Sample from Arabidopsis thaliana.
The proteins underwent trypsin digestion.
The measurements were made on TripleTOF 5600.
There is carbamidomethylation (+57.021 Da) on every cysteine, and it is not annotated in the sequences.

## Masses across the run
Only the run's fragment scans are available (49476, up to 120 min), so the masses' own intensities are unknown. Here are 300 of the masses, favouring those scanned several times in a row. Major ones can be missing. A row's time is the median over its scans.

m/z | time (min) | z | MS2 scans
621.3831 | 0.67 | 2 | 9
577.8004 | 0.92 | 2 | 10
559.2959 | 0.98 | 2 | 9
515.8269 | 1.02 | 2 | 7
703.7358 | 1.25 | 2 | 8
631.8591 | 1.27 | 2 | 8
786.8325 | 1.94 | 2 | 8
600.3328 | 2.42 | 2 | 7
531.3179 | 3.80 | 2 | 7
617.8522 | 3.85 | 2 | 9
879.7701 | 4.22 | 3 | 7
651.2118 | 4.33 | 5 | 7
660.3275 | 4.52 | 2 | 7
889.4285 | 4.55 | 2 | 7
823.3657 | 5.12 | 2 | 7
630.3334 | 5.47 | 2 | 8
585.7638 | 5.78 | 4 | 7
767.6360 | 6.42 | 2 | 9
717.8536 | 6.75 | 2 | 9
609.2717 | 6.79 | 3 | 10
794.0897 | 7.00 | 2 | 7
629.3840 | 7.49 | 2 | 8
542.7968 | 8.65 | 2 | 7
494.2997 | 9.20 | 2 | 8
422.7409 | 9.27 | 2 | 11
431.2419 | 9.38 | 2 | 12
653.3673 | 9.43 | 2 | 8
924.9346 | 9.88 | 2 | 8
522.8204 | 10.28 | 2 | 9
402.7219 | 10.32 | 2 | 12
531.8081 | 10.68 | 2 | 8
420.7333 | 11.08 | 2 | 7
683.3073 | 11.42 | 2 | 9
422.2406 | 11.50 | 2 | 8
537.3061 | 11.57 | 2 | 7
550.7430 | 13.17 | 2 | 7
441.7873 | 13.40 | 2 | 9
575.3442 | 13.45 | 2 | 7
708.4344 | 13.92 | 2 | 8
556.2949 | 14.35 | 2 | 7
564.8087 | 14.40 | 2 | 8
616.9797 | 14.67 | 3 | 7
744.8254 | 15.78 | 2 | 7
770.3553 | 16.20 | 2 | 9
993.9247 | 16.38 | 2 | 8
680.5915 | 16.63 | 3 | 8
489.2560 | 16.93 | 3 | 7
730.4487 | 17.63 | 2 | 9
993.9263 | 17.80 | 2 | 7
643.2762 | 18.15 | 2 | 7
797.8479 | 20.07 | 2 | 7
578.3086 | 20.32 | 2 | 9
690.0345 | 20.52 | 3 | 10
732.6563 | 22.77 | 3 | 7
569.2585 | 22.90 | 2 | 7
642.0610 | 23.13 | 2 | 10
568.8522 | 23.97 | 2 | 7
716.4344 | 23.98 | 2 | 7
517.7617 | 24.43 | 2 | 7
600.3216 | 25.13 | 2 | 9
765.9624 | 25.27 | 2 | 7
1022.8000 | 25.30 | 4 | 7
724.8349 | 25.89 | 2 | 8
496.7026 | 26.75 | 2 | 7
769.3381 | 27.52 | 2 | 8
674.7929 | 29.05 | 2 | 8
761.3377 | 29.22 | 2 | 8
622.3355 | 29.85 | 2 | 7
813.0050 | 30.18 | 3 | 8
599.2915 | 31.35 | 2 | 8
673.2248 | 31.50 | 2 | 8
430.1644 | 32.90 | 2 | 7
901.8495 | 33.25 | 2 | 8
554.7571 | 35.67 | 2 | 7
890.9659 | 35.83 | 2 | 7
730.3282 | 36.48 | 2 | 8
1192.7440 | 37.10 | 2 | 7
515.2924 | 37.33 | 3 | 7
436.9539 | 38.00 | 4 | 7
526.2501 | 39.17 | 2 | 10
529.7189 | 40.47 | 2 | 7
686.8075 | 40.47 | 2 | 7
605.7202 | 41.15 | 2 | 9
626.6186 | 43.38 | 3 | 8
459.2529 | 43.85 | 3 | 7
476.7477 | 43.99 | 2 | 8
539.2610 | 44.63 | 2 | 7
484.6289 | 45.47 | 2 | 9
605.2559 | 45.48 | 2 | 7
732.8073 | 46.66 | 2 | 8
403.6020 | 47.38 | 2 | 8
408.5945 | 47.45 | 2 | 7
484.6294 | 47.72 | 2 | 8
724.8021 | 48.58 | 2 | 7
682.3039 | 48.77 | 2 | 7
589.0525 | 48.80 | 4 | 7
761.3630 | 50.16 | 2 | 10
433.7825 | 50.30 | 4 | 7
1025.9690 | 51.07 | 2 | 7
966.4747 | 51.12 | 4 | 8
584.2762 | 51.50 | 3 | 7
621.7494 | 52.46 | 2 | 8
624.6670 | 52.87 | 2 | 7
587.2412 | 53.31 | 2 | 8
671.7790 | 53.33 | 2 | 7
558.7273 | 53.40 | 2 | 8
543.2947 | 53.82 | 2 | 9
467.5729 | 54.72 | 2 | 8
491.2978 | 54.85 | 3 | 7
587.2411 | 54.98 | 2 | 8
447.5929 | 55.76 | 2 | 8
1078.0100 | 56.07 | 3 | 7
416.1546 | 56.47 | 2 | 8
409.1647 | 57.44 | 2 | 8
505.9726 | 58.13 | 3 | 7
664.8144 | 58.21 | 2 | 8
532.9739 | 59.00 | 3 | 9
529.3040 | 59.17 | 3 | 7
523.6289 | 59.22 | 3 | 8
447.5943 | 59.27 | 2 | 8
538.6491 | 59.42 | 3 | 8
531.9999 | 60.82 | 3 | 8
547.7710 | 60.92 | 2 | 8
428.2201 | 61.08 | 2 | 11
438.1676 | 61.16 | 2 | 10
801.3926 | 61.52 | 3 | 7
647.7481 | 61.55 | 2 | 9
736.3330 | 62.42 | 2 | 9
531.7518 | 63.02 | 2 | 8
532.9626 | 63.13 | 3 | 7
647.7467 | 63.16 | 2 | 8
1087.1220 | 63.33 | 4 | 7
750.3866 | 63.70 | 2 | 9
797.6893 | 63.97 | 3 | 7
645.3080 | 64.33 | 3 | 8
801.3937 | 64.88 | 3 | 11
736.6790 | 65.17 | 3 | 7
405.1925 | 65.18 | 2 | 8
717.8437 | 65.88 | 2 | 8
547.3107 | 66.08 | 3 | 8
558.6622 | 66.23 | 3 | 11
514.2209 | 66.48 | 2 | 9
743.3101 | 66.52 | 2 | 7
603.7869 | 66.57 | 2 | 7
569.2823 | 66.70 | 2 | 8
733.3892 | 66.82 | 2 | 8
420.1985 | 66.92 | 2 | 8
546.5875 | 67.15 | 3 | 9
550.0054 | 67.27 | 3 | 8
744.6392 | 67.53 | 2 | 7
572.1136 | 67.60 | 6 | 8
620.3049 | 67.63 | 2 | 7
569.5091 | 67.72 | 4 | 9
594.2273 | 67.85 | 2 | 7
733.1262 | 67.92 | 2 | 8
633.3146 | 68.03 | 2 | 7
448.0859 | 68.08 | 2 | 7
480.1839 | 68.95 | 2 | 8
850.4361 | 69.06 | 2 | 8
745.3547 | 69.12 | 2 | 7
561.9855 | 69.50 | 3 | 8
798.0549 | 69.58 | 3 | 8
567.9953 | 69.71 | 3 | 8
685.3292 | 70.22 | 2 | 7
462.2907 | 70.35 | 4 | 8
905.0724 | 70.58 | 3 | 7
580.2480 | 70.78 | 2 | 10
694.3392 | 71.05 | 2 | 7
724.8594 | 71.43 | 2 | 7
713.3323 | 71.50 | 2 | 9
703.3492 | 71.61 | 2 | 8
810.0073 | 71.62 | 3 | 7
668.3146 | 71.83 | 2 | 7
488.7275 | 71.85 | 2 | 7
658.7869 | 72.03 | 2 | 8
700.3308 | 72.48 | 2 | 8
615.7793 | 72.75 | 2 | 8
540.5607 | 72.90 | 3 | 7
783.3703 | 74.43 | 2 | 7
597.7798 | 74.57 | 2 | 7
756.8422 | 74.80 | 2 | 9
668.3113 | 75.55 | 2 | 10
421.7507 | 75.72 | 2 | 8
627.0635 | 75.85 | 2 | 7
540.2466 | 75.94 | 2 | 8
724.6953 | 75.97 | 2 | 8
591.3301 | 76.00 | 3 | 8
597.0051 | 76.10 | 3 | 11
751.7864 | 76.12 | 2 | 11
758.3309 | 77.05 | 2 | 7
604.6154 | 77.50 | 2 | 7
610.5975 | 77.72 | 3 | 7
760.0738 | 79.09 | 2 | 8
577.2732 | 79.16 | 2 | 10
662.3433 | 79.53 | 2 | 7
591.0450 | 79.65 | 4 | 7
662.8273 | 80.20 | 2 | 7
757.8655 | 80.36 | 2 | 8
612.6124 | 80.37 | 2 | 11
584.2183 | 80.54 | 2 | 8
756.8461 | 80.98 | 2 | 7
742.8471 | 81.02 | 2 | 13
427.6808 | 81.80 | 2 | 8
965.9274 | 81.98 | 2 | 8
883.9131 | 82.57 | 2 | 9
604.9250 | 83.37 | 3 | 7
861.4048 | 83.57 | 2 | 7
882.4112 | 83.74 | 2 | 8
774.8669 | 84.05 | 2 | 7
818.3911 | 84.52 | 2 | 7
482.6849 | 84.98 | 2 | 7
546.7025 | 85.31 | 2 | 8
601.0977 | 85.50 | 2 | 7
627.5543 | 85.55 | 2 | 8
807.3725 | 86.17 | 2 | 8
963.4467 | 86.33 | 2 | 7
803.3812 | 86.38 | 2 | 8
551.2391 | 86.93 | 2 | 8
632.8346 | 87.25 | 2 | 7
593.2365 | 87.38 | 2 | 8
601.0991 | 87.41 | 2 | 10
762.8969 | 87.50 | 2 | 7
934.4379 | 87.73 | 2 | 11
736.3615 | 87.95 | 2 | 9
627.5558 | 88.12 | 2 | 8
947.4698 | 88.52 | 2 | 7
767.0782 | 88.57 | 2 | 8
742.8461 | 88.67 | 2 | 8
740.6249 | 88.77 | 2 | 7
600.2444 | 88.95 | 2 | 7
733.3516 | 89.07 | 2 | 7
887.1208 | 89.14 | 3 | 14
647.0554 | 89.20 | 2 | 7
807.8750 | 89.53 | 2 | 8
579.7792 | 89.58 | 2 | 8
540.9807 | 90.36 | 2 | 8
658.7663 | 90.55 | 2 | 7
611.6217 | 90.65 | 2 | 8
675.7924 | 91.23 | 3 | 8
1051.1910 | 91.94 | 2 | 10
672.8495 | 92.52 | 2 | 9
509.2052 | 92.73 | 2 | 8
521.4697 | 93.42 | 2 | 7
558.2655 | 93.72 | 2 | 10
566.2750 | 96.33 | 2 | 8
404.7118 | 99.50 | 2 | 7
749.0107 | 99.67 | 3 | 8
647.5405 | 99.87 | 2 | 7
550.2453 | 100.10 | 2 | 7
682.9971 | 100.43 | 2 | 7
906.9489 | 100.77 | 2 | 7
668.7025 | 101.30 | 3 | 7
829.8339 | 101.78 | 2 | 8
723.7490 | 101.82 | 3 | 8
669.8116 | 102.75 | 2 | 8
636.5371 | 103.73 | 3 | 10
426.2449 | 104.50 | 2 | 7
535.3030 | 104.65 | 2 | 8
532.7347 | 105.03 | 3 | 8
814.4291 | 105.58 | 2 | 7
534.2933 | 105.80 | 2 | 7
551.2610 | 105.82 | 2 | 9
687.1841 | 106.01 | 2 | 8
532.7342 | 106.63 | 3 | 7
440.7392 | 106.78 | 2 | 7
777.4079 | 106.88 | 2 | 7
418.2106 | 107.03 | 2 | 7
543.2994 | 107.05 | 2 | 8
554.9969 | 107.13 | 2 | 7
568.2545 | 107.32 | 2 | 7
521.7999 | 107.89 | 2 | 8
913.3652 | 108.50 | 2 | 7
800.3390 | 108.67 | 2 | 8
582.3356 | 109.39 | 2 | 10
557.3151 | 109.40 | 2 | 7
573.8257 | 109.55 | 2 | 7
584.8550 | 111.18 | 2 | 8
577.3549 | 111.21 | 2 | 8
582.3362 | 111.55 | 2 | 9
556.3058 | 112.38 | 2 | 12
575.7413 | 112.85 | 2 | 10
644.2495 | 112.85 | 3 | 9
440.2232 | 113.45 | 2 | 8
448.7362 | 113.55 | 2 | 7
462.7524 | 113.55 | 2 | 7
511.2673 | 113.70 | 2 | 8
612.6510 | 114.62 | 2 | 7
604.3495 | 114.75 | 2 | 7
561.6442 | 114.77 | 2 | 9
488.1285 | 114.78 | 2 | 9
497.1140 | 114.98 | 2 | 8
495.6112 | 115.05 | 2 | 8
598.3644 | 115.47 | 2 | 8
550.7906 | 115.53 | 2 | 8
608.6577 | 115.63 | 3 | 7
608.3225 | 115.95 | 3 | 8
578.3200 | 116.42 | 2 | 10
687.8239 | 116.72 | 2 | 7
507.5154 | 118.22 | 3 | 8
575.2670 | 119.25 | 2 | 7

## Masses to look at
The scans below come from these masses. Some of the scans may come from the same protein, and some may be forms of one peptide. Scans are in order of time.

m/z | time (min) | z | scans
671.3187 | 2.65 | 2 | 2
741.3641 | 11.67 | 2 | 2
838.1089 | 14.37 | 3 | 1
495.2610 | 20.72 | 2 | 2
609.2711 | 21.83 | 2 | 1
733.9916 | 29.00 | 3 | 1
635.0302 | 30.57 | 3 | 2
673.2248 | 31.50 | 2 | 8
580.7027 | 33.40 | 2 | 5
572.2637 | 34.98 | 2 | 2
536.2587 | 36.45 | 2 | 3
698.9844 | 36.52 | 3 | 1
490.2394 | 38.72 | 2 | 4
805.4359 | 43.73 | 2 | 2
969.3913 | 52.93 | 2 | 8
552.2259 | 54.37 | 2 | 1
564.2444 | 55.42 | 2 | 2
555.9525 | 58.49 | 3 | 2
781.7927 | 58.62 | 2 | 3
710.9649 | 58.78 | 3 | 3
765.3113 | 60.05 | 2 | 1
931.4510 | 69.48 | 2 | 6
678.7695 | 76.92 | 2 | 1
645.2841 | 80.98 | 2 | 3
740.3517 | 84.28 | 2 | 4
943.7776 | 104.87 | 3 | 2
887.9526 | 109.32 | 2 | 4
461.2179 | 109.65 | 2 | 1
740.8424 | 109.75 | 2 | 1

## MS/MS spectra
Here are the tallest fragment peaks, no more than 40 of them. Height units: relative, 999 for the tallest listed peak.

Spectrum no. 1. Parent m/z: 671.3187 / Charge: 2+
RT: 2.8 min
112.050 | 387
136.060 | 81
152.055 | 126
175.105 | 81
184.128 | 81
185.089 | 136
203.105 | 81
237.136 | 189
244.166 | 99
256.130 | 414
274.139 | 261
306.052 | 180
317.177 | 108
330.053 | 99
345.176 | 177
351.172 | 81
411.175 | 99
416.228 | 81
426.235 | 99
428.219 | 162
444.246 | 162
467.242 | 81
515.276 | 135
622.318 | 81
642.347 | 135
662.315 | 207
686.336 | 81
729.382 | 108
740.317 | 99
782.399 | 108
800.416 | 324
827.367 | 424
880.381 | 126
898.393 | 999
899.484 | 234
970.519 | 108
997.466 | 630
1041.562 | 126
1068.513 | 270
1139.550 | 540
Suggested sequence: TTAAVASTLDS[+79.9663]PK
How sure: confident, 98%
Lower-ranked matches: nothing close
Source protein: Mitogen-activated protein kinase 15 (MPK15, Q9C9U4)
What each peak is:
244.166: y2 +PK
740.317: y6
827.367: y7 +S
898.393: y8 +A
997.466: y9 +V
1068.513: y10 +A
1139.550: y11 +A
203.105: b2 +TT
274.139: b3 +A
345.176: b4 +A
444.246: b5 +V
515.276: b6 +A
428.219: y4-98
642.347: y6-98
729.382: y7-98
800.416: y8-98
880.381: y8-18
899.484: y9-98
970.519: y10-98
1041.562: y11-98
185.089: b2-18
256.130: b3-18
426.235: b5-18
175.105: a2
622.318: precursor-98^2
662.315: precursor-18^2

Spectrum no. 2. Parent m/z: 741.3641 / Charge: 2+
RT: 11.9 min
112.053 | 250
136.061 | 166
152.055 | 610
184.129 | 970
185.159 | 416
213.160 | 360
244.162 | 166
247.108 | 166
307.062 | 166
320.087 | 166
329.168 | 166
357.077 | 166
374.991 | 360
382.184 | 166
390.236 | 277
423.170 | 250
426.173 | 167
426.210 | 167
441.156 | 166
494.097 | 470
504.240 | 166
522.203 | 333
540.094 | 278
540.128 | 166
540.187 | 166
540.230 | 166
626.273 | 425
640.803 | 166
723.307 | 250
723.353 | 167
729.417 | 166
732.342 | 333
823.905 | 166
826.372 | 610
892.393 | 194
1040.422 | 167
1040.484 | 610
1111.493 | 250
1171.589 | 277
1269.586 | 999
Suggested sequence: IVGTADVTVSQS[+79.9663]PK
How sure: tentative, 60%
Lower-ranked matches: IVGTADVTVS[+79.9663]QSPK, doubtful, 25%
Too few site-determining ions to place the modification firmly.
Source protein: Cyclin-T1-4 (CYCT1-4, Q8GYM6)
What each peak is (first sequence):
244.162: y2 +PK
826.372: y7
1040.484: y9 +DV
1111.493: y10 +A
1269.586: y12 +GT
213.160: b2 +IV
522.203: y4-17
1171.589: y12-98
626.273: y12-18^2

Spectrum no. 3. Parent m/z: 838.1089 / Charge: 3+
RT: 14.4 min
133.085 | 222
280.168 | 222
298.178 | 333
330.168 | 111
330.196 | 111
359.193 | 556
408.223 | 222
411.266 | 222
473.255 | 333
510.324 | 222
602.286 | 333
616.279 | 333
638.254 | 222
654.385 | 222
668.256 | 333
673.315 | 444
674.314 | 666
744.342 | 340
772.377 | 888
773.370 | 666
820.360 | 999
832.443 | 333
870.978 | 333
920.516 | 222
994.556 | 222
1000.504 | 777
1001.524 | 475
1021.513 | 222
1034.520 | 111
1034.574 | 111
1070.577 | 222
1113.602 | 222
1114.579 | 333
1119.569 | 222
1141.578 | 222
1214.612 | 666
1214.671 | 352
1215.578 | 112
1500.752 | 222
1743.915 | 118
Suggested sequence: PISIVGSTGSIGTQTLDIVAENPDK
How sure: fairly confident, 90%
Lower-ranked matches: nothing close
Source protein: 1-deoxy-D-xylulose 5-phosphate reductoisomerase, chloroplastic (DXR, Q9XFS9)
What each peak is:
359.193: y3 +PDK
602.286: y5 +EN
673.315: y6 +A
772.377: y7 +V
1000.504: y9 +DI
1214.612: y11 +TL
1500.752: y14 +GTQ
298.178: b3 +PIS
411.266: b4 +I
510.324: b5 +V
654.385: b7 +GS
280.168: b3-18
994.556: b11-18
832.443: precursor-17^3
330.168: internal-TLD

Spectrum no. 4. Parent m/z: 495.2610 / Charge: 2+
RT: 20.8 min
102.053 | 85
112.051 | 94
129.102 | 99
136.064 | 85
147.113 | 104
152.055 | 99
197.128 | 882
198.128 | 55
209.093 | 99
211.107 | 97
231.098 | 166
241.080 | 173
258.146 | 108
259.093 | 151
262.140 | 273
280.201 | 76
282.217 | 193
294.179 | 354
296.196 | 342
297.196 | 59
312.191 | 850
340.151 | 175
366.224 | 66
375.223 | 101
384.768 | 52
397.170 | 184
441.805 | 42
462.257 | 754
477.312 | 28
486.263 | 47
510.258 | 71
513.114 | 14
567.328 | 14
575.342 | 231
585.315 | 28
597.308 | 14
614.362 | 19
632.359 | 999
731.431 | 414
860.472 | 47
Suggested sequence: EEVGLSLDK
How sure: confident, 99%
Lower-ranked matches: nothing close
Source protein: Chaperonin 60 subunit beta 1, chloroplastic (CPN60B1, P21240) (or a close relative)
What each peak is:
147.113: y1 +K
262.140: y2 +D
375.223: y3 +L
462.257: y4 +S
575.342: y5 +L
632.359: y6 +G
731.431: y7 +V
366.224: y7^2
860.472: y8 +E
259.093: b2 +EE
129.102: y1-18
241.080: b2-18
340.151: b3-18
397.170: b4-18
510.258: b5-18
102.053: a1
231.098: a2
486.263: precursor-18^2
258.146: internal-GLS

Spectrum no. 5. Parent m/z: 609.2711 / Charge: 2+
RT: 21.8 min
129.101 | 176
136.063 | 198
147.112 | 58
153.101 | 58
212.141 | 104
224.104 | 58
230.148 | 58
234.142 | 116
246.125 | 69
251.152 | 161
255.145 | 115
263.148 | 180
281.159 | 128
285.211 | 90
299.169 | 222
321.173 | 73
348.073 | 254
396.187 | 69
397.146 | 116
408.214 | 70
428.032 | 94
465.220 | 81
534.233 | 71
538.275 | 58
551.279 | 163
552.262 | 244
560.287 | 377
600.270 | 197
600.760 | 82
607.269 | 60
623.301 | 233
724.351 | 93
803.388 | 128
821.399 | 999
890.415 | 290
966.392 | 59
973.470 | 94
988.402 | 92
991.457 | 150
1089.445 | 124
Suggested sequence: KTS[+79.9663]PTAGSSSSK
How sure: confident, 99%
Lower-ranked matches: nothing close
Source protein: DEK domain-containing chromatin-associated protein 3 (DEK3, Q9SUA1)
What each peak is:
147.112: y1 +K
234.142: y2 +S
321.173: y3 +S
408.214: y4 +S
552.262: y6 +GS
623.301: y7 +A
724.351: y8 +T
821.399: y9 +P
988.402: y10 +S[+79.9663]
1089.445: y11 +T
230.148: b2 +KT
397.146: b3 +S[+79.9663]
129.101: y1-18
803.388: y9-18
890.415: y10-98
991.457: y11-98
212.141: b2-18
299.169: b3-98
966.392: b10-18
973.470: b11-98
560.287: precursor-98^2
600.270: precursor-18^2
600.760: precursor-17^2

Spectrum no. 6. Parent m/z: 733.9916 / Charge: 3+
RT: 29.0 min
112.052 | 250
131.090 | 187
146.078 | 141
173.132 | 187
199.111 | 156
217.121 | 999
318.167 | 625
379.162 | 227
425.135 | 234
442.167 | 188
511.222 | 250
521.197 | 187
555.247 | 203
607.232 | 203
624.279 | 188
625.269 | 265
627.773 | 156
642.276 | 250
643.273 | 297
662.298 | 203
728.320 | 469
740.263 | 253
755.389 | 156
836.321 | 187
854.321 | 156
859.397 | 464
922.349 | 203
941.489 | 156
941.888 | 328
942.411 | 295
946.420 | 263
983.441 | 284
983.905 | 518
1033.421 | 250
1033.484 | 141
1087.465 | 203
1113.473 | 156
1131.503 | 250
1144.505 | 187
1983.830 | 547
Suggested sequence: TVGS[+79.9663]SNNISVQSSPSHGYTPT
How sure: doubtful, 35%
Lower-ranked matches: TVGSS[+79.9663]NNISVQSSPSHGYTPT, doubtful, 30%; T[+79.9663]VGSSNNISVQSSPSHGYTPT, doubtful, 25%
Too few site-determining ions to place the modification firmly.
Source protein: hypothetical protein (AXX17_At3g04570, A0A384LLQ1)
What each peak is (first sequence):
217.121: y2 +PT
318.167: y3 +T
859.397: y8
946.420: y9 +S
425.135: b4
740.263: b7 +SNN
941.888: b18^2
1983.830: b19 +T
199.111: y2-18
1144.505: y11-17
642.276: b7-98
836.321: b8-17
922.349: b9-18
983.905: b19-17^2
728.320: precursor-17^3

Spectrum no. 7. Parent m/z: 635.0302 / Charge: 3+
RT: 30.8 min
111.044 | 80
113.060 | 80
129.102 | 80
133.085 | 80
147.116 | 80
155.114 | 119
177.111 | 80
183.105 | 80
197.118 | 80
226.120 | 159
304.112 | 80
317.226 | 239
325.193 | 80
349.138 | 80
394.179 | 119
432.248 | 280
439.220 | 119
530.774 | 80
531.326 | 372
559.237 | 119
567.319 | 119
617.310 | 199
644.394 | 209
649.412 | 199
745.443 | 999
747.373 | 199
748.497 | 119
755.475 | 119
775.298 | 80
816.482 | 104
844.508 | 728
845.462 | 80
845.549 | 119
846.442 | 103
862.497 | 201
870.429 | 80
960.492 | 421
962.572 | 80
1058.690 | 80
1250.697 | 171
Suggested sequence: S[+79.9663]IIKPQVNVVTIVDGLK
How sure: confident, 99%
Lower-ranked matches: nothing close
Source protein: EH domain-containing protein 2 (EHD2, B3LF48)
What each peak is:
147.116: y1 +K
432.248: y4 +DGL
644.394: y6 +IV
745.443: y7 +T
844.508: y8 +V
394.179: b3 +S[+79.9663]II
747.373: b6 +KPQ
846.442: b7 +V
960.492: b8 +N
129.102: y1-18
649.412: b6-98

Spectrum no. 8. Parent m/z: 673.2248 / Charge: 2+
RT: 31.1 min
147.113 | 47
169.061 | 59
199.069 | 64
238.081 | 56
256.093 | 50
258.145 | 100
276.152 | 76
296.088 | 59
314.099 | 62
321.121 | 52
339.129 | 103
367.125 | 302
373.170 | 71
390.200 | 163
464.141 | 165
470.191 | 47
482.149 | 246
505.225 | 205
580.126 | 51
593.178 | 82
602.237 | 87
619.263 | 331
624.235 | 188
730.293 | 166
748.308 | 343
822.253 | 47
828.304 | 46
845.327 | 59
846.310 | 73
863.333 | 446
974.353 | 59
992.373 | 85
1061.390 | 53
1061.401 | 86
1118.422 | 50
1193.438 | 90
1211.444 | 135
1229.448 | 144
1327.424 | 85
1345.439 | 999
Suggested sequence: EGS[+79.9663]EDENDNEK
How sure: confident, 99%
Lower-ranked matches: nothing close
Source protein: DEK domain-containing chromatin-associated protein 3 (DEK3, Q9SUA1)
What each peak is:
147.113: y1 +K
276.152: y2 +E
390.200: y3 +N
505.225: y4 +D
619.263: y5 +N
748.308: y6 +E
863.333: y7 +D
992.373: y8 +E
258.145: y2-18
373.170: y3-17
602.237: y5-17
730.293: y6-18
845.327: y7-18
846.310: y7-17
974.353: y8-18
1061.401: y9-98
1118.422: y10-98
169.061: b2-18
256.093: b3-98
580.126: b5-18
624.235: precursor-98^2
1345.439: precursor

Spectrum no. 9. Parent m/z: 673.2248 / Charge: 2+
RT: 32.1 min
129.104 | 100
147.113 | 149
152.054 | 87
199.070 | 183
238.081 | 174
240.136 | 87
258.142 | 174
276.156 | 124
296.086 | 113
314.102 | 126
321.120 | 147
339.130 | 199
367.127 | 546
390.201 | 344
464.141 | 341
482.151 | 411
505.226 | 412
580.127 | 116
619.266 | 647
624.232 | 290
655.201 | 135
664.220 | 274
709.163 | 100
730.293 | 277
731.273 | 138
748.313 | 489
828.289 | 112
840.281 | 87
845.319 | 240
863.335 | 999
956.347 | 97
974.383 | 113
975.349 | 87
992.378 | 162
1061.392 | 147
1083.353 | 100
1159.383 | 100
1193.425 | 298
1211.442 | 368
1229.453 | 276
The same precursor as scan 8. Recurring here: that scan's y1, y2, y3, y4, y5, y6, y7 and y8.
Suggested sequence: EGS[+79.9663]EDENDNEK
How sure: confident, 99%
Lower-ranked matches: nothing close
Source protein: DEK domain-containing chromatin-associated protein 3 (DEK3, Q9SUA1)
What each peak is:
147.113: y1 +K
276.156: y2 +E
390.201: y3 +N
505.226: y4 +D
619.266: y5 +N
748.313: y6 +E
863.335: y7 +D
992.378: y8 +E
1159.383: y9 +S[+79.9663]
129.104: y1-18
258.142: y2-18
975.349: y8-17
580.127: b5-18
624.232: precursor-98^2
664.220: precursor-18^2

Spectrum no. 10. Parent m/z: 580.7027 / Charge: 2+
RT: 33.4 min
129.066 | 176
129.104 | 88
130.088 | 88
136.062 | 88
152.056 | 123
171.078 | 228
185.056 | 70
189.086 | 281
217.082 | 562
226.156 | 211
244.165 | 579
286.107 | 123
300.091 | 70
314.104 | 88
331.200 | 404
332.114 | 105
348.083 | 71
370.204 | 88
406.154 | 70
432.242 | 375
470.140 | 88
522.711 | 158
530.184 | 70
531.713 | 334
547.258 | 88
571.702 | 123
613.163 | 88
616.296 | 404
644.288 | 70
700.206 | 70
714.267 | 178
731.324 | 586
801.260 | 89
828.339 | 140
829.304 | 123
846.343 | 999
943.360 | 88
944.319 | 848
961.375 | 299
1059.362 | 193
Suggested sequence: TDDDS[+79.9663]DTSPK
How sure: leaning, 80%
Lower-ranked matches: TDDDSDTS[+79.9663]PK, doubtful, 15%; TDDDSDT[+79.9663]SPK, doubtful, 5%
Too few site-determining ions to place the modification firmly.
Source protein: DEK domain-containing chromatin-associated protein 3 (DEK3, Q9SUA1)
What each peak is (first sequence):
244.165: y2 +PK
331.200: y3 +S
432.242: y4 +T
714.267: y6 +S[+79.9663]D
829.304: y7 +D
944.319: y8 +D
1059.362: y9 +D
530.184: y9^2
217.082: b2 +TD
332.114: b3 +D
129.104: y1-18
130.088: y1-17
226.156: y2-18
616.296: y6-98
731.324: y7-98
406.154: y7-18^2
846.343: y8-98
961.375: y9-98
314.104: b3-18
189.086: a2
531.713: precursor-98^2
571.702: precursor-18^2

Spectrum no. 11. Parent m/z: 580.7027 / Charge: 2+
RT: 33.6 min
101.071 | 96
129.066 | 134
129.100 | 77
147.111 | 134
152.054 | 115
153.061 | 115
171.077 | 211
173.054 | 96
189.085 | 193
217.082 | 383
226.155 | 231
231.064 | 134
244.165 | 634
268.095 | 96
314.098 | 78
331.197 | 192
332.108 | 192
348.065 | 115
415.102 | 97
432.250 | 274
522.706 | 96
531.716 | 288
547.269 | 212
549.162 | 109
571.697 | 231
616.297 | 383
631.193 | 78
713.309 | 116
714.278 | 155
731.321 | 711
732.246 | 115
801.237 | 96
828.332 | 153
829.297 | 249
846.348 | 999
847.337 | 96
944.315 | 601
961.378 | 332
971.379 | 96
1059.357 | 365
Suggested sequence: TDDDS[+79.9663]DTSPK
How sure: fairly confident, 95%
Lower-ranked matches: nothing close
Source protein: DEK domain-containing chromatin-associated protein 3 (DEK3, Q9SUA1)
What each peak is:
147.111: y1 +K
244.165: y2 +P
331.197: y3 +S
432.250: y4 +T
547.269: y5 +D
714.278: y6 +S[+79.9663]
829.297: y7 +D
944.315: y8 +D
1059.357: y9 +D
217.082: b2 +TD
332.108: b3 +D
226.155: y2-18
616.297: y6-98
731.321: y7-98
846.348: y8-98
961.378: y9-98
314.098: b3-18
631.193: b6-98
732.246: b7-98
189.085: a2
531.716: precursor-98^2
571.697: precursor-18^2

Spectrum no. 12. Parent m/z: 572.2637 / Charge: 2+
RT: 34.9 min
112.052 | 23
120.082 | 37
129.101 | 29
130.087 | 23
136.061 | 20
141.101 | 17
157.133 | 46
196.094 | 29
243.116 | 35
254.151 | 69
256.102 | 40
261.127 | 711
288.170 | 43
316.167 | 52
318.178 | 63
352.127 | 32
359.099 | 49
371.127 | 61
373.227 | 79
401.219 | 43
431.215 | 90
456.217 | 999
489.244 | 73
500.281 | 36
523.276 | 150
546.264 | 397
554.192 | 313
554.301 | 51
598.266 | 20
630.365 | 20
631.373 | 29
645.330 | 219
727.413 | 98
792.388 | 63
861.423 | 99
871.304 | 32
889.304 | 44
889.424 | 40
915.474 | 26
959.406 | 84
Suggested sequence: ALS[+79.9663]FVGGNGGGK
How sure: confident, 99%
Lower-ranked matches: nothing close
Source protein: Transducin/WD40 repeat-like superfamily protein (At3g53390, F4JAE0)
What each peak is:
318.178: y4
489.244: y6 +GN
546.264: y7 +G
645.330: y8 +V
792.388: y9 +F
959.406: y10 +S[+79.9663]
352.127: b3 +ALS[+79.9663]
598.266: b5 +FV
129.101: y1-18
130.087: y1-17
861.423: y10-98
431.215: y10-98^2
254.151: b3-98
401.219: b4-98
500.281: b5-98
157.133: a2
523.276: precursor-98^2
120.082: F immonium

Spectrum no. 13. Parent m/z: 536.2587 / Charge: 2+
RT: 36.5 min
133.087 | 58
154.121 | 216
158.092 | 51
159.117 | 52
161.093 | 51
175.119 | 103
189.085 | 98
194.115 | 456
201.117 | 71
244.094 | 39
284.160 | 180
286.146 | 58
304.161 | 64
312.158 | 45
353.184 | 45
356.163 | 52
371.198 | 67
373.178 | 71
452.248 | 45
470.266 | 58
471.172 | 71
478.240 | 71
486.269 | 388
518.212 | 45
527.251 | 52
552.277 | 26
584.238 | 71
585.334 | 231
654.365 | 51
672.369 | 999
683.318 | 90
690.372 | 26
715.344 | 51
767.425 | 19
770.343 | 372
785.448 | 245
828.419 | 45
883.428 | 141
Suggested sequence: STISVLS[+79.9663]ER
How sure: confident, 99%
Lower-ranked matches: nothing close
Source protein: Protein IQ-DOMAIN 2 (IQD2, Q93ZH7)
What each peak is:
175.119: y1 +R
304.161: y2 +E
584.238: y4 +LS[+79.9663]
683.318: y5 +V
770.343: y6 +S
883.428: y7 +I
189.085: b2 +ST
158.092: y1-17
373.178: y3-98
486.269: y4-98
585.334: y5-98
672.369: y6-98
785.448: y7-98
284.160: b3-18
470.266: b5-18
161.093: a2
527.251: precursor-18^2

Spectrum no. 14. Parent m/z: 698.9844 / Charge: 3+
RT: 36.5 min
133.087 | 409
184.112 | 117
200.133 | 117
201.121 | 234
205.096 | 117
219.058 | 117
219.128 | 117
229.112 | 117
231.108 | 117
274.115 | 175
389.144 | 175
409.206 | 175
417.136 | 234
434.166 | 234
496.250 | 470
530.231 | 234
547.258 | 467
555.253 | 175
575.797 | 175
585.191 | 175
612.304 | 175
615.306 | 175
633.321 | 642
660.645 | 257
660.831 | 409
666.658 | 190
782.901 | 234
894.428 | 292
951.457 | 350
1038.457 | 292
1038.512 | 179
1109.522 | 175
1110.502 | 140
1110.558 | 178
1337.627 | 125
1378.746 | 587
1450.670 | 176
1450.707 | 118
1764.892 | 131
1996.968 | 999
Suggested sequence: S[+79.9663]YSNLLDLASGNFHSFSR
How sure: leaning, 70%
Lower-ranked matches: SYS[+79.9663]NLLDLASGNFHSFSR, doubtful, 30%
Too few site-determining ions to place the modification firmly.
Source protein: Alpha,alpha-trehalose-phosphate synthase [UDP-forming] 5 (TPS5, O23617)
What each peak is (first sequence):
496.250: y4
633.321: y5 +H
894.428: y7 +NF
951.457: y8 +G
1038.457: y9 +S
1109.522: y10 +A
555.253: y10^2
1337.627: y12 +DL
1450.707: y13 +L
1764.892: y16 +SNL
615.306: y5-18
434.166: b4-98
547.258: b5-98

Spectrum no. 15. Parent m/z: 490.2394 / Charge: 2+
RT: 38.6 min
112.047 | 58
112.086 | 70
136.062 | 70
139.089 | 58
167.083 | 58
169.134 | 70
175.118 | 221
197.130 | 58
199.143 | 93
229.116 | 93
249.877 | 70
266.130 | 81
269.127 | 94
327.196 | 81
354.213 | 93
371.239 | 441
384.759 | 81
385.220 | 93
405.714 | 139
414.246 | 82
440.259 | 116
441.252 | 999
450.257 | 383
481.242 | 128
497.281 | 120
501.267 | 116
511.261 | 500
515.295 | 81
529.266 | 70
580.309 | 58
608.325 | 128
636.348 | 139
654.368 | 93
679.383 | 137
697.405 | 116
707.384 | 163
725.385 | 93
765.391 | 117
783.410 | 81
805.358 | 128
Suggested sequence: VERGS[+79.9663]PVR
How sure: fairly confident, 90%
Lower-ranked matches: nothing close
Source protein: Topless-related protein 3 (TPR3, Q84JM4)
What each peak is:
175.118: y1 +R
371.239: y3 +PV
229.116: b2 +VE
385.220: b3 +R
805.358: b7
354.213: y3-17
440.259: y4-98
497.281: y5-98
327.196: y6-98^2
511.261: b5-98
707.384: b7-98
441.252: precursor-98^2
169.134: internal-PV-28
197.130: internal-PV
112.086: R-17 immonium

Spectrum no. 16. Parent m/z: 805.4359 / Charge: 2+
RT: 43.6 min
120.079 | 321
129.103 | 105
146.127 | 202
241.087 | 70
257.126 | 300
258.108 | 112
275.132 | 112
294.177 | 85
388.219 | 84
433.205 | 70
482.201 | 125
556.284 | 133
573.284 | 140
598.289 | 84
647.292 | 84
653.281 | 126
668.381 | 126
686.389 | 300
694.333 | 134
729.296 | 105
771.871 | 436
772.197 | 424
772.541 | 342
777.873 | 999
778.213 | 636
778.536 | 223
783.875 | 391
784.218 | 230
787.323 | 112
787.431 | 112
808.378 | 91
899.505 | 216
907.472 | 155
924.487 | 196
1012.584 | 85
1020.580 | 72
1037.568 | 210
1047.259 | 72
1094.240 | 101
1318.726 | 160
Suggested sequence: QNANAVLNVIANLQQ
How sure: fairly confident, 90%
Lower-ranked matches: nothing close
Source protein: Aspartyl protease AED3 (AED3, O04496)
What each peak is:
275.132: y2 +QQ
388.219: y3 +L
686.389: y6 +IAN
899.505: y8 +NV
1012.584: y9 +L
598.289: b6
924.487: b9 +LNV
1037.568: b10 +I
257.126: y2-18
258.108: y2-17
556.284: y5-17
482.201: b5-17
907.472: b9-17
1318.726: b13-17

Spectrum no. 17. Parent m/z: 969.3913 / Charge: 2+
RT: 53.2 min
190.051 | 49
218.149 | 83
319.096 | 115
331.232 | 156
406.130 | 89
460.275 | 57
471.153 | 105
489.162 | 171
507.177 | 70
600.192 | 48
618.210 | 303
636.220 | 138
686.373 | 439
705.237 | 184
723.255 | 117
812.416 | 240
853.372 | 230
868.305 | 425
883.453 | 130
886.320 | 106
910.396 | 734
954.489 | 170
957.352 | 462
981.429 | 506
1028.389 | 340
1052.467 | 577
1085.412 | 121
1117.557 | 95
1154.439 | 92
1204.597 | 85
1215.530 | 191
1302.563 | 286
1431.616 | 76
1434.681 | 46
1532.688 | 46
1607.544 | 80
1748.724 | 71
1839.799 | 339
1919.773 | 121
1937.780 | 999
Suggested sequence: [+42.0106]-M[+15.9949]ESTESYAAGS[+79.9663]PEELAK
How sure: confident, 99%
Lower-ranked matches: nothing close
Source protein: Protein BTR1 (BTR1, Q9LZ82)
What each peak is:
218.149: y2 +AK
331.232: y3 +L
460.275: y4 +E
686.373: y6 +PE
853.372: y7 +S[+79.9663]
910.396: y8 +G
981.429: y9 +A
1052.467: y10 +A
1215.530: y11 +Y
1302.563: y12 +S
1431.616: y13 +E
1748.724: y16 +EST
190.051: b1 +[+42.0106]-M[+15.9949]
319.096: b2 +E
406.130: b3 +S
507.177: b4 +T
636.220: b5 +E
723.255: b6 +S
886.320: b7 +Y
957.352: b8 +A
1028.389: b9 +A
1085.412: b10 +G
1607.544: b14
812.416: y8-98
883.453: y9-98
954.489: y10-98
1117.557: y11-98
1204.597: y12-98
1434.681: y14-98
489.162: b4-18
618.210: b5-18
705.237: b6-18
868.305: b7-18
1154.439: b11-98
1937.780: precursor

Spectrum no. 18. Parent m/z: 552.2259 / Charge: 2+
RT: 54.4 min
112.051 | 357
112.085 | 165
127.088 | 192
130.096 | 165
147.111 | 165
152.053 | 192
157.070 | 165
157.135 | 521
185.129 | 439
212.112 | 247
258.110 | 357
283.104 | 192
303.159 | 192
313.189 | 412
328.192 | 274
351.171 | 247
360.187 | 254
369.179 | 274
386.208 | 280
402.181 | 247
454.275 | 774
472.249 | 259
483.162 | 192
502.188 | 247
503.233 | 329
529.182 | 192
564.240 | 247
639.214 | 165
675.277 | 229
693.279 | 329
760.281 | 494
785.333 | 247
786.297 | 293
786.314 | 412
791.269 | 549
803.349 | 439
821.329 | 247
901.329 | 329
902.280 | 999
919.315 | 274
Suggested sequence: ALQECTSS[+79.9663]K
How sure: leaning, 65%
Lower-ranked matches: ALQECTS[+79.9663]SK, doubtful, 15%; ALQECT[+79.9663]SSK, doubtful, 15%
Too few site-determining ions to place the modification firmly.
Source protein: AT5g04550/T32M21_140 (At5g04550, Q9LZ71)
What each peak is (first sequence):
147.111: y1 +K
502.188: y4 +TSS[+79.9663]
791.269: y6 +EC
919.315: y7 +Q
185.129: b2 +AL
313.189: b3 +Q
564.240: y5-98
693.279: y6-98
901.329: y7-18
902.280: y7-17
157.135: a2
503.233: precursor-98^2

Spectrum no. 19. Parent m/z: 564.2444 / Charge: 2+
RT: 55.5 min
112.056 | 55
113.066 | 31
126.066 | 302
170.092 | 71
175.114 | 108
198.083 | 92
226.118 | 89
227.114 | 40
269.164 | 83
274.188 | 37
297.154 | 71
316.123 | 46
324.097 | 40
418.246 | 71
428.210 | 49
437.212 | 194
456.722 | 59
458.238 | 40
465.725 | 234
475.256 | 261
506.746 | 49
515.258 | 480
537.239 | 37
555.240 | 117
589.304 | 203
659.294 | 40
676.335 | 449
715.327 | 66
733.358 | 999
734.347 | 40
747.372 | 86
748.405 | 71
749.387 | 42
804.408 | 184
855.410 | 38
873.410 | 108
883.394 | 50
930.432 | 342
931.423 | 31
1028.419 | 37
Suggested sequence: VGS[+79.9663]AGSNGGSVR
How sure: confident, 99%
Lower-ranked matches: nothing close
Source protein: hypothetical protein (AXX17_At3g04570, A0A384LLQ1)
What each peak is:
274.188: y2 +VR
418.246: y4 +GS
475.256: y5 +G
589.304: y6 +N
676.335: y7 +S
733.358: y8 +G
804.408: y9 +A
1028.419: y11 +GS[+79.9663]
324.097: b3 +VGS[+79.9663]
458.238: y5-17
873.410: y10-98
437.212: y10-98^2
930.432: y11-98
465.725: y11-98^2
226.118: b3-98
297.154: b4-98
855.410: b11-98
515.258: precursor-98^2
555.240: precursor-18^2
316.123: internal-GSNG

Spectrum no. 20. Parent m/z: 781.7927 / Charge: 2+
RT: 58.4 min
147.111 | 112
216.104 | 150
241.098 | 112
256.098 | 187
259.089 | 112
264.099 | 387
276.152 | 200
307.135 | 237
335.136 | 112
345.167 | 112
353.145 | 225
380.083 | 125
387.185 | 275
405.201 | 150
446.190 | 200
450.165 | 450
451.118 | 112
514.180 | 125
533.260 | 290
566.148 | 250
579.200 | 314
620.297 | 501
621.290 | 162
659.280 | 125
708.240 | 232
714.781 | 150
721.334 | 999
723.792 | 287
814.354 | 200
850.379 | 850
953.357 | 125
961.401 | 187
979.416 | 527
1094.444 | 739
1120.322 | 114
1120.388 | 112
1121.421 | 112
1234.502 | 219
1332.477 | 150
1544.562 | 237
Suggested sequence: ETS[+79.9663]ADEETSQEEK
How sure: fairly confident, 90%
Lower-ranked matches: ET[+79.9663]SADEETSQEEK, doubtful, 10%
Too few site-determining ions to place the modification firmly.
Source protein: RRM domain-containing protein (AXX17_At2g31980, A0A178W0G5)
What each peak is (first sequence):
147.111: y1 +K
276.152: y2 +E
405.201: y3 +E
533.260: y4 +Q
620.297: y5 +S
721.334: y6 +T
850.379: y7 +E
979.416: y8 +E
1094.444: y9 +D
1332.477: y11 +S[+79.9663]A
387.185: y3-18
961.401: y8-18
1234.502: y11-98
380.083: b3-18
451.118: b4-18
566.148: b5-18
446.190: internal-ETSQ

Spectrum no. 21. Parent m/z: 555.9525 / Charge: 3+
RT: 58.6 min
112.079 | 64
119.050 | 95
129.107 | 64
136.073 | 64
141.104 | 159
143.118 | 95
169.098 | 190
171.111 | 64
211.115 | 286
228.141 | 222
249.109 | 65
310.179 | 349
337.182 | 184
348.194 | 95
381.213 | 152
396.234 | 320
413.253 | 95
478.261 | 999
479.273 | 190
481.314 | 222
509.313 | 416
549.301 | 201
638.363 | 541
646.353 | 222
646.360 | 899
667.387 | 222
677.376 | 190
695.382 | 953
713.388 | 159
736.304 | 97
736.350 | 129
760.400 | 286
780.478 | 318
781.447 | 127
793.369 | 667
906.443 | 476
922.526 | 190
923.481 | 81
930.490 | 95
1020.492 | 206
Suggested sequence: ARVS[+79.9663]LEGLNPAPAYK
How sure: confident, 99%
Lower-ranked matches: nothing close
Source protein: hypothetical protein (AXX17_At3g04570, A0A384LLQ1)
What each peak is:
310.179: y2 +YK
381.213: y3 +A
478.261: y4 +P
549.301: y5 +A
646.353: y6 +P
760.400: y7 +N
930.490: y9 +GL
228.141: b2 +AR
736.350: b6
793.369: b7 +G
906.443: b8 +L
1020.492: b9 +N
211.115: b2-17
396.234: b4-98
509.313: b5-98
638.363: b6-98
695.382: b7-98
348.194: b7-98^2
922.526: b9-98
169.098: internal-PA
136.073: Y immonium

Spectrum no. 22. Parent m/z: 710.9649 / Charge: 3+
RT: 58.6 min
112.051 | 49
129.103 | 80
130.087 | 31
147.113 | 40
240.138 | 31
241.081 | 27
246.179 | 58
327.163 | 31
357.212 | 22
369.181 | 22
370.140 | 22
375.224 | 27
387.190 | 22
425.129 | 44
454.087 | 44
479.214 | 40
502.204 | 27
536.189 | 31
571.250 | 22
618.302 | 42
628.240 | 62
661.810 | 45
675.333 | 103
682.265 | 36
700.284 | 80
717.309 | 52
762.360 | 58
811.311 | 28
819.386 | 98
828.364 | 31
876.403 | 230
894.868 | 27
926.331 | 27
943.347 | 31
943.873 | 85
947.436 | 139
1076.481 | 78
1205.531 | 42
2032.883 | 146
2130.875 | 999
Suggested sequence: KEEDS[+79.9663]EKEEAGGSGGGEEVK
How sure: confident, 99%
Lower-ranked matches: nothing close
Source protein: DEK domain-containing chromatin-associated protein 3 (DEK3, Q9SUA1)
What each peak is:
147.113: y1 +K
246.179: y2 +V
375.224: y3 +E
618.302: y6 +GGE
675.333: y7 +G
762.360: y8 +S
819.386: y9 +G
876.403: y10 +G
947.436: y11 +A
1076.481: y12 +E
1205.531: y13 +E
387.190: b3 +KEE
502.204: b4 +D
628.240: b10^2
943.347: b18^2
129.103: y1-18
130.087: y1-17
357.212: y3-18
240.138: b2-18
369.181: b3-18
700.284: b6-98
828.364: b7-98
479.214: b8-98^2
2130.875: precursor

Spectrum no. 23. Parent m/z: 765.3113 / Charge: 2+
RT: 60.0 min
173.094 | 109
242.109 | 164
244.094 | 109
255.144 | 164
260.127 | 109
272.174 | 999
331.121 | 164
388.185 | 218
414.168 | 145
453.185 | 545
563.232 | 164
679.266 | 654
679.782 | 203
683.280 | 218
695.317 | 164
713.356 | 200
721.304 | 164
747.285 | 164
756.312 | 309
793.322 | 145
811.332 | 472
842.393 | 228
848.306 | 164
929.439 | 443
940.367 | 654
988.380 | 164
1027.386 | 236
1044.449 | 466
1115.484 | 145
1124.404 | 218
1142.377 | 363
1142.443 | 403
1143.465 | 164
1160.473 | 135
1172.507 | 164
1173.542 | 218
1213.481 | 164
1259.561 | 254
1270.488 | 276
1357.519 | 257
Suggested sequence: TASGADSEETQT[+79.9663]PR
How sure: fairly confident, 95%
Lower-ranked matches: nothing close
Source protein: Protein WVD2-like 5 (WDL5, Q94C48)
What each peak is:
272.174: y2 +PR
453.185: y3 +T[+79.9663]
811.332: y6 +ETQ
940.367: y7 +E
1142.443: y9 +DS
1213.481: y10 +A
1270.488: y11 +G
1357.519: y12 +S
679.266: y12^2
173.094: b2 +TA
260.127: b3 +S
388.185: b5 +GA
255.144: y2-17
563.232: y4-18
713.356: y6-98
793.322: y6-18
842.393: y7-98
929.439: y8-98
1044.449: y9-98
1124.404: y9-18
1115.484: y10-98
1172.507: y11-98
1259.561: y12-98
242.109: b3-18
1160.473: b12-98
756.312: precursor-18^2
244.094: internal-GAD

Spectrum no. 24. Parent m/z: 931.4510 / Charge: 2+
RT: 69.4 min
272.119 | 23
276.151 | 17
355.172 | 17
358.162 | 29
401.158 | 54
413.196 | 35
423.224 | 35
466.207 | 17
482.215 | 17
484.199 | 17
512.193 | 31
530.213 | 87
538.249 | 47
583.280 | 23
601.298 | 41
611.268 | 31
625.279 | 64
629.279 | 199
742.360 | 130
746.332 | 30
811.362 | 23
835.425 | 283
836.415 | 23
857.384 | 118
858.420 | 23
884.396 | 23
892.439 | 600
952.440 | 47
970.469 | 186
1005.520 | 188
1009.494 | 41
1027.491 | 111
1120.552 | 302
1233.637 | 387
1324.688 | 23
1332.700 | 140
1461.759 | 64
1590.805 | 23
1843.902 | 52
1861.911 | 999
Suggested sequence: N[+0.9840]GVEEVLDLGPLSDFEK
How sure: confident, 98%
Lower-ranked matches: nothing close
Source protein: Malate dehydrogenase 1, mitochondrial (At1g53240, Q9ZP06) (or a close relative)
What each peak is:
276.151: y2 +EK
423.224: y3 +F
538.249: y4 +D
625.279: y5 +S
835.425: y7 +PL
892.439: y8 +G
1005.520: y9 +L
1120.552: y10 +D
1233.637: y11 +L
1332.700: y12 +V
1461.759: y13 +E
1590.805: y14 +E
272.119: b3 +N[+0.9840]GV
530.213: b5 +EE
629.279: b6 +V
742.360: b7 +L
857.384: b8 +D
970.469: b9 +L
1027.491: b10 +G
836.415: y15-18^2
512.193: b5-18
611.268: b6-18
1009.494: b10-18
1861.911: precursor
358.162: internal-VEE

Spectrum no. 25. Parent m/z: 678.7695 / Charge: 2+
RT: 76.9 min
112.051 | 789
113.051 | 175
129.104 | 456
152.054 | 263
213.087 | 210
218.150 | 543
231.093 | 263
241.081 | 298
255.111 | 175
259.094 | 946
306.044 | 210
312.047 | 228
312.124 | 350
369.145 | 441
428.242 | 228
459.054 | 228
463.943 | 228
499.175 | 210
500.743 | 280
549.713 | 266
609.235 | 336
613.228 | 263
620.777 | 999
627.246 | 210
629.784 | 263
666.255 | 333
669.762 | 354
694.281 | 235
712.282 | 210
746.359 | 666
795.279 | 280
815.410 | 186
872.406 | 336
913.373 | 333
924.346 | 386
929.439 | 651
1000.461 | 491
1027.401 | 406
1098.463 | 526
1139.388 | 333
Suggested sequence: EEAGGS[+79.9663]GGGEEVKA
How sure: confident, 99%
Lower-ranked matches: nothing close
Source protein: DEK domain-containing chromatin-associated protein 3 (DEK3, Q9SUA1)
What each peak is:
218.150: y2 +KA
746.359: y8
913.373: y9 +S[+79.9663]
1027.401: y11 +GG
1098.463: y12 +A
259.094: b2 +EE
1139.388: b12
428.242: y4-18
872.406: y10-98
929.439: y11-98
1000.461: y12-98
500.743: y12-98^2
241.081: b2-18
312.124: b3-18
369.145: b4-18
627.246: b8-98
231.093: a2
629.784: precursor-98^2
669.762: precursor-18^2

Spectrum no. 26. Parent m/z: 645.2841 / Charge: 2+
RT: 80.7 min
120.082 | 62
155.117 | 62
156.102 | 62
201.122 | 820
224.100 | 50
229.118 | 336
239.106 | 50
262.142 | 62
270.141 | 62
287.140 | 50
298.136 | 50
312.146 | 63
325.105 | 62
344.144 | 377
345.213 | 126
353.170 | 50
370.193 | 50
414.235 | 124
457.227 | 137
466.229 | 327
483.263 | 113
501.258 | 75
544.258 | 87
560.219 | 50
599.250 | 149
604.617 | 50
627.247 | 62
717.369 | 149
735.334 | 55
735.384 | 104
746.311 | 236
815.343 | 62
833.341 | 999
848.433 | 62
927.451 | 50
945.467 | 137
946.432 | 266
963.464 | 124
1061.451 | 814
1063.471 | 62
Suggested sequence: DIDLSFSS[+79.9663]PTK
How sure: fairly confident, 95%
Lower-ranked matches: nothing close
Source protein: WIT1/2 N-terminal helical bundle domain-containing protein (AXX17_At2g28560, A0A178VW20)
What each peak is:
345.213: y3 +PTK
599.250: y5 +SS[+79.9663]
746.311: y6 +F
833.341: y7 +S
946.432: y8 +L
1061.451: y9 +D
229.118: b2 +DI
344.144: b3 +D
457.227: b4 +L
544.258: b5 +S
414.235: y4-98
501.258: y5-98
815.343: y7-18
963.464: y9-98
201.122: a2
120.082: F immonium

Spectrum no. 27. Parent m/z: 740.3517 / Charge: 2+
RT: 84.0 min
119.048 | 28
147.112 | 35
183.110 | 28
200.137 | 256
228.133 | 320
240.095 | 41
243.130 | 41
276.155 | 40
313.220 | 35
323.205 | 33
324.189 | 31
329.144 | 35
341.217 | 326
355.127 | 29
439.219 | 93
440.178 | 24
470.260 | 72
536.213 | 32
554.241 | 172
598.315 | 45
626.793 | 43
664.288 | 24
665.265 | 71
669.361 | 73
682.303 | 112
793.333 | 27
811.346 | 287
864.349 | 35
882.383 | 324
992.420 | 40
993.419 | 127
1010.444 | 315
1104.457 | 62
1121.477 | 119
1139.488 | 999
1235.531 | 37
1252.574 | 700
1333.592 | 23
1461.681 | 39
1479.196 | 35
Suggested sequence: NLIEQAEQDYEK
How sure: confident, 99%
Lower-ranked matches: nothing close
Source protein: Chaperonin 60 subunit beta 1, chloroplastic (CPN60B1, P21240) (or a close relative)
What each peak is:
147.112: y1 +K
276.155: y2 +E
439.219: y3 +Y
554.241: y4 +D
682.303: y5 +Q
811.346: y6 +E
882.383: y7 +A
1010.444: y8 +Q
1139.488: y9 +E
1252.574: y10 +I
626.793: y10^2
228.133: b2 +NL
341.217: b3 +I
470.260: b4 +E
598.315: b5 +Q
669.361: b6 +A
1333.592: b11
664.288: y5-18
793.333: y6-18
992.420: y8-18
993.419: y8-17
1121.477: y9-18
1235.531: y10-17
323.205: b3-18
324.189: b3-17
200.137: a2
313.220: a3
329.144: internal-EQA

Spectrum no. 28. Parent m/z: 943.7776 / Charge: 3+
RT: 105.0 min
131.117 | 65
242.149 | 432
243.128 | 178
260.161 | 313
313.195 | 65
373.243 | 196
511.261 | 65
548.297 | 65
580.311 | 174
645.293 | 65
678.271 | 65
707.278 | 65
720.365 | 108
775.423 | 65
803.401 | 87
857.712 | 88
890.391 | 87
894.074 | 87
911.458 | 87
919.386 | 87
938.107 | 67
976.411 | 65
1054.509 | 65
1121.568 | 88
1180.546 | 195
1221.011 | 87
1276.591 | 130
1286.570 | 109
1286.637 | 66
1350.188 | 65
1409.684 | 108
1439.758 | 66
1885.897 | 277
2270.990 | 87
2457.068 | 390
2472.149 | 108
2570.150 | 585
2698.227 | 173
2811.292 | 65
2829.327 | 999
Suggested sequence: LVSPNS[+79.9663]PGSNQQTGSSSSQHPDLALQL
How sure: doubtful, 25%
Lower-ranked matches: LVS[+79.9663]PNSPGSNQQTGSSSSQHPDLALQL, doubtful, 20%
Too few site-determining ions to place the modification firmly.
Source protein: At1g20670 (At1g20670, Q9LM88), if the peptide is right
What each peak is (first sequence):
260.161: y2 +QL
373.243: y3 +L
720.365: y14^2
919.386: b9
2457.068: b24
2570.150: b25 +L
2698.227: b26 +Q
242.149: y2-18
580.311: b6-98
2472.149: b25-98
1276.591: b25-18^2
938.107: precursor-17^3

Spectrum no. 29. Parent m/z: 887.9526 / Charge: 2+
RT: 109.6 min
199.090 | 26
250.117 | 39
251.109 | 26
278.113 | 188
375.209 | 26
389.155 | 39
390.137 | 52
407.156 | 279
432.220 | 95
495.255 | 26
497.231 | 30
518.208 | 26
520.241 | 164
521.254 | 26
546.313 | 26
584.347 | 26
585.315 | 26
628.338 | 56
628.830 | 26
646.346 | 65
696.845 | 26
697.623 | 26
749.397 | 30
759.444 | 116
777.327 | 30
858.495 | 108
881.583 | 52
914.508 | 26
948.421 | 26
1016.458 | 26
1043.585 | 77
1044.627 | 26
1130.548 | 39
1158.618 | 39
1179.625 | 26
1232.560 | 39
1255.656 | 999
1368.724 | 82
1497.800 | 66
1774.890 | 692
Suggested sequence: NYELPDGQVITIGAER
How sure: confident, 99%
Lower-ranked matches: nothing close
Source protein: Actin-2 (ACT2, Q96292) (or a close relative)
What each peak is:
432.220: y4
646.346: y6 +TI
759.444: y7 +I
858.495: y8 +V
1043.585: y10 +GQ
1158.618: y11 +D
1255.656: y12 +P
628.338: y12^2
1368.724: y13 +L
1497.800: y14 +E
749.397: y14^2
278.113: b2 +NY
407.156: b3 +E
520.241: b4 +L
1016.458: b9
390.137: b3-17
250.117: a2
1774.890: precursor

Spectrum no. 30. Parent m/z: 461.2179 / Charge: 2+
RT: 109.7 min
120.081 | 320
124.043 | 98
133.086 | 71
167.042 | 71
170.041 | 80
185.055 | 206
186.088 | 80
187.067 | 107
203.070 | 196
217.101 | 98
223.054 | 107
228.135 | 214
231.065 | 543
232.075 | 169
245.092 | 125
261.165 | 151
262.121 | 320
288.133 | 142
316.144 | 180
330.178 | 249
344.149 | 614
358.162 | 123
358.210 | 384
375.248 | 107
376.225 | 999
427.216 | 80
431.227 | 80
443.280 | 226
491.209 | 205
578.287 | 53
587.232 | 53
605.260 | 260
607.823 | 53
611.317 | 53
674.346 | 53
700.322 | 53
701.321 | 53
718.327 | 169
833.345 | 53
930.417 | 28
Suggested sequence: DDLFNINA
How sure: confident, 98%
Lower-ranked matches: nothing close
Source protein: Malate dehydrogenase 1, mitochondrial (At1g53240, Q9ZP06) (or a close relative)
What each peak is:
431.227: y4
578.287: y5 +F
231.065: b2 +DD
344.149: b3 +L
491.209: b4 +F
605.260: b5 +N
718.327: b6 +I
186.088: y2-18
674.346: y6-17
700.322: b6-18
701.321: b6-17
203.070: a2
316.144: a3
120.081: F immonium

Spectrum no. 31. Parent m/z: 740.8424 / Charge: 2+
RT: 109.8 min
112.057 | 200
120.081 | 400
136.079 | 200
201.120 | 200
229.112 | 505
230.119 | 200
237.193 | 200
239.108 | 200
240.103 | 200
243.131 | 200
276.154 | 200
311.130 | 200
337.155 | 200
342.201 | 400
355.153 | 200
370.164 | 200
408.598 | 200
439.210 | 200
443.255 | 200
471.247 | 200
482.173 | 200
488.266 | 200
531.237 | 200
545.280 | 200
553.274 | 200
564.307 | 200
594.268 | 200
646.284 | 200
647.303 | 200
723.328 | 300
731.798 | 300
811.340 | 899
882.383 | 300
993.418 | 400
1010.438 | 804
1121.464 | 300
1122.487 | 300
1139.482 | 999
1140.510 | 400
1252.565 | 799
Against scan 27, the neutral mass is about 0.98 Da heavier. Recurring here: scan 27's y2, y6, y7, y8, y9 and y10. Shifted by that mass: that scan's b3 to 342.201, b4 to 471.247.
Suggested sequence: N[+0.9840]LIEQAEQDYEK
How sure: fairly confident, 95%
Lower-ranked matches: nothing close
Source protein: Chaperonin 60 subunit beta 1, chloroplastic (CPN60B1, P21240) (or a close relative)
What each peak is:
276.154: y2 +EK
811.340: y6
882.383: y7 +A
1010.438: y8 +Q
1139.482: y9 +E
1252.565: y10 +I
342.201: b3 +N[+0.9840]LI
471.247: b4 +E
993.418: y8-17
1121.464: y9-18
201.120: a2
243.131: internal-IE

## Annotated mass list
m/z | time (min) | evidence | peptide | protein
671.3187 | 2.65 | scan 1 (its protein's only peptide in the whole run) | TTAAVASTLDS[+79.9663]PK | MPK15 (rests on one peptide)
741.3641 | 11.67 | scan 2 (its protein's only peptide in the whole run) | IVGTADVTVSQS[+79.9663]PK (site uncertain) | CYCT1-4 (rests on one peptide)
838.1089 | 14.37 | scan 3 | PISIVGSTGSIGTQTLDIVAENPDK | DXR
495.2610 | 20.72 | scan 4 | EEVGLSLDK | CPN60B1 (or a close relative)
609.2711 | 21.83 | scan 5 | KTS[+79.9663]PTAGSSSSK | DEK3
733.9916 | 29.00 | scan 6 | TVGS[+79.9663]SNNISVQSSPSHGYTPT (site uncertain) | hypothetical protein (A0A384LLQ1)
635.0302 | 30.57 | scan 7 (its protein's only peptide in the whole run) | S[+79.9663]IIKPQVNVVTIVDGLK | EHD2 (rests on one peptide)
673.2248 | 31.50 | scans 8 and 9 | EGS[+79.9663]EDENDNEK | DEK3
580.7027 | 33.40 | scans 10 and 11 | TDDDS[+79.9663]DTSPK | DEK3
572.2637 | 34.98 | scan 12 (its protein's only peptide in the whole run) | ALS[+79.9663]FVGGNGGGK | Transducin/WD40 repeat-like superfamily protein (F4JAE0) (rests on one peptide)
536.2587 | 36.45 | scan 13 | STISVLS[+79.9663]ER | IQD2
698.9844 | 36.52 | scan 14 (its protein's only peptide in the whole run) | S[+79.9663]YSNLLDLASGNFHSFSR (site uncertain) | TPS5 (rests on one peptide)
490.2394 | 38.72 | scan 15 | VERGS[+79.9663]PVR | TPR3
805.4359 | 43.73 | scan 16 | QNANAVLNVIANLQQ | AED3
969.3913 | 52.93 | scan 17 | [+42.0106]-M[+15.9949]ESTESYAAGS[+79.9663]PEELAK | BTR1
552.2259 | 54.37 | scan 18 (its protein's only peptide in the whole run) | ALQECTSS[+79.9663]K (site uncertain) | AT5g04550/T32M21_140 (Q9LZ71) (rests on one peptide)
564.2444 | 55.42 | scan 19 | VGS[+79.9663]AGSNGGSVR | hypothetical protein (A0A384LLQ1)
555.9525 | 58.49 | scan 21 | ARVS[+79.9663]LEGLNPAPAYK | hypothetical protein (A0A384LLQ1)
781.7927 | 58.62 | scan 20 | ETS[+79.9663]ADEETSQEEK (site uncertain) | RRM domain-containing protein (A0A178W0G5)
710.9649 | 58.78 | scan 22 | KEEDS[+79.9663]EKEEAGGSGGGEEVK | DEK3
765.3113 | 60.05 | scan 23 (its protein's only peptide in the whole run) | TASGADSEETQT[+79.9663]PR | WDL5 (rests on one peptide)
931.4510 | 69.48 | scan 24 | N[+0.9840]GVEEVLDLGPLSDFEK | At1g53240 (or a close relative)
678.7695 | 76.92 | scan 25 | EEAGGS[+79.9663]GGGEEVKA | DEK3
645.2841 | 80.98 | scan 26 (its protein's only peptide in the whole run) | DIDLSFSS[+79.9663]PTK | WIT1/2 N-terminal helical bundle domain-containing protein (A0A178VW20) (rests on one peptide)
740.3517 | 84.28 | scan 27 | NLIEQAEQDYEK | CPN60B1 (or a close relative)
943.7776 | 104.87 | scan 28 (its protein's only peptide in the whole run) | LVSPNS[+79.9663]PGSNQQTGSSSSQHPDLALQL (only a guess) | At1g20670 (Q9LM88), if the peptide is right (rests on one peptide)
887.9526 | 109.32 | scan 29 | NYELPDGQVITIGAER | ACT2 (or a close relative)
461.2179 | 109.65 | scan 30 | DDLFNINA | At1g53240 (or a close relative)
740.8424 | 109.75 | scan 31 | N[+0.9840]LIEQAEQDYEK | CPN60B1 (or a close relative)

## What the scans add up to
- Scans 4, 27 and 31: 2 peptides of Chaperonin 60 subunit beta 1, chloroplastic (CPN60B1, P21240). These scans cover residues 357-365 and 405-416 of its 600 residues. Each could also come from a close relative.
- Scans 5, 8, 9, 10, 11, 22 and 25: 5 peptides of DEK domain-containing chromatin-associated protein 3 (DEK3, Q9SUA1). These scans cover residues 245-255, 485-496, 630-639 and 743-763 of its 763 residues.
- Scans 6, 19 and 21: 3 peptides of hypothetical protein (AXX17_At3g04570, A0A384LLQ1). These scans cover residues 4-15, 187-207 and 390-404 of its 753 residues.
- Scans 24 and 30: 2 peptides of Malate dehydrogenase 1, mitochondrial (At1g53240, Q9ZP06). These scans cover residues 116-123 and 302-318 of its 341 residues. Each could also come from a close relative.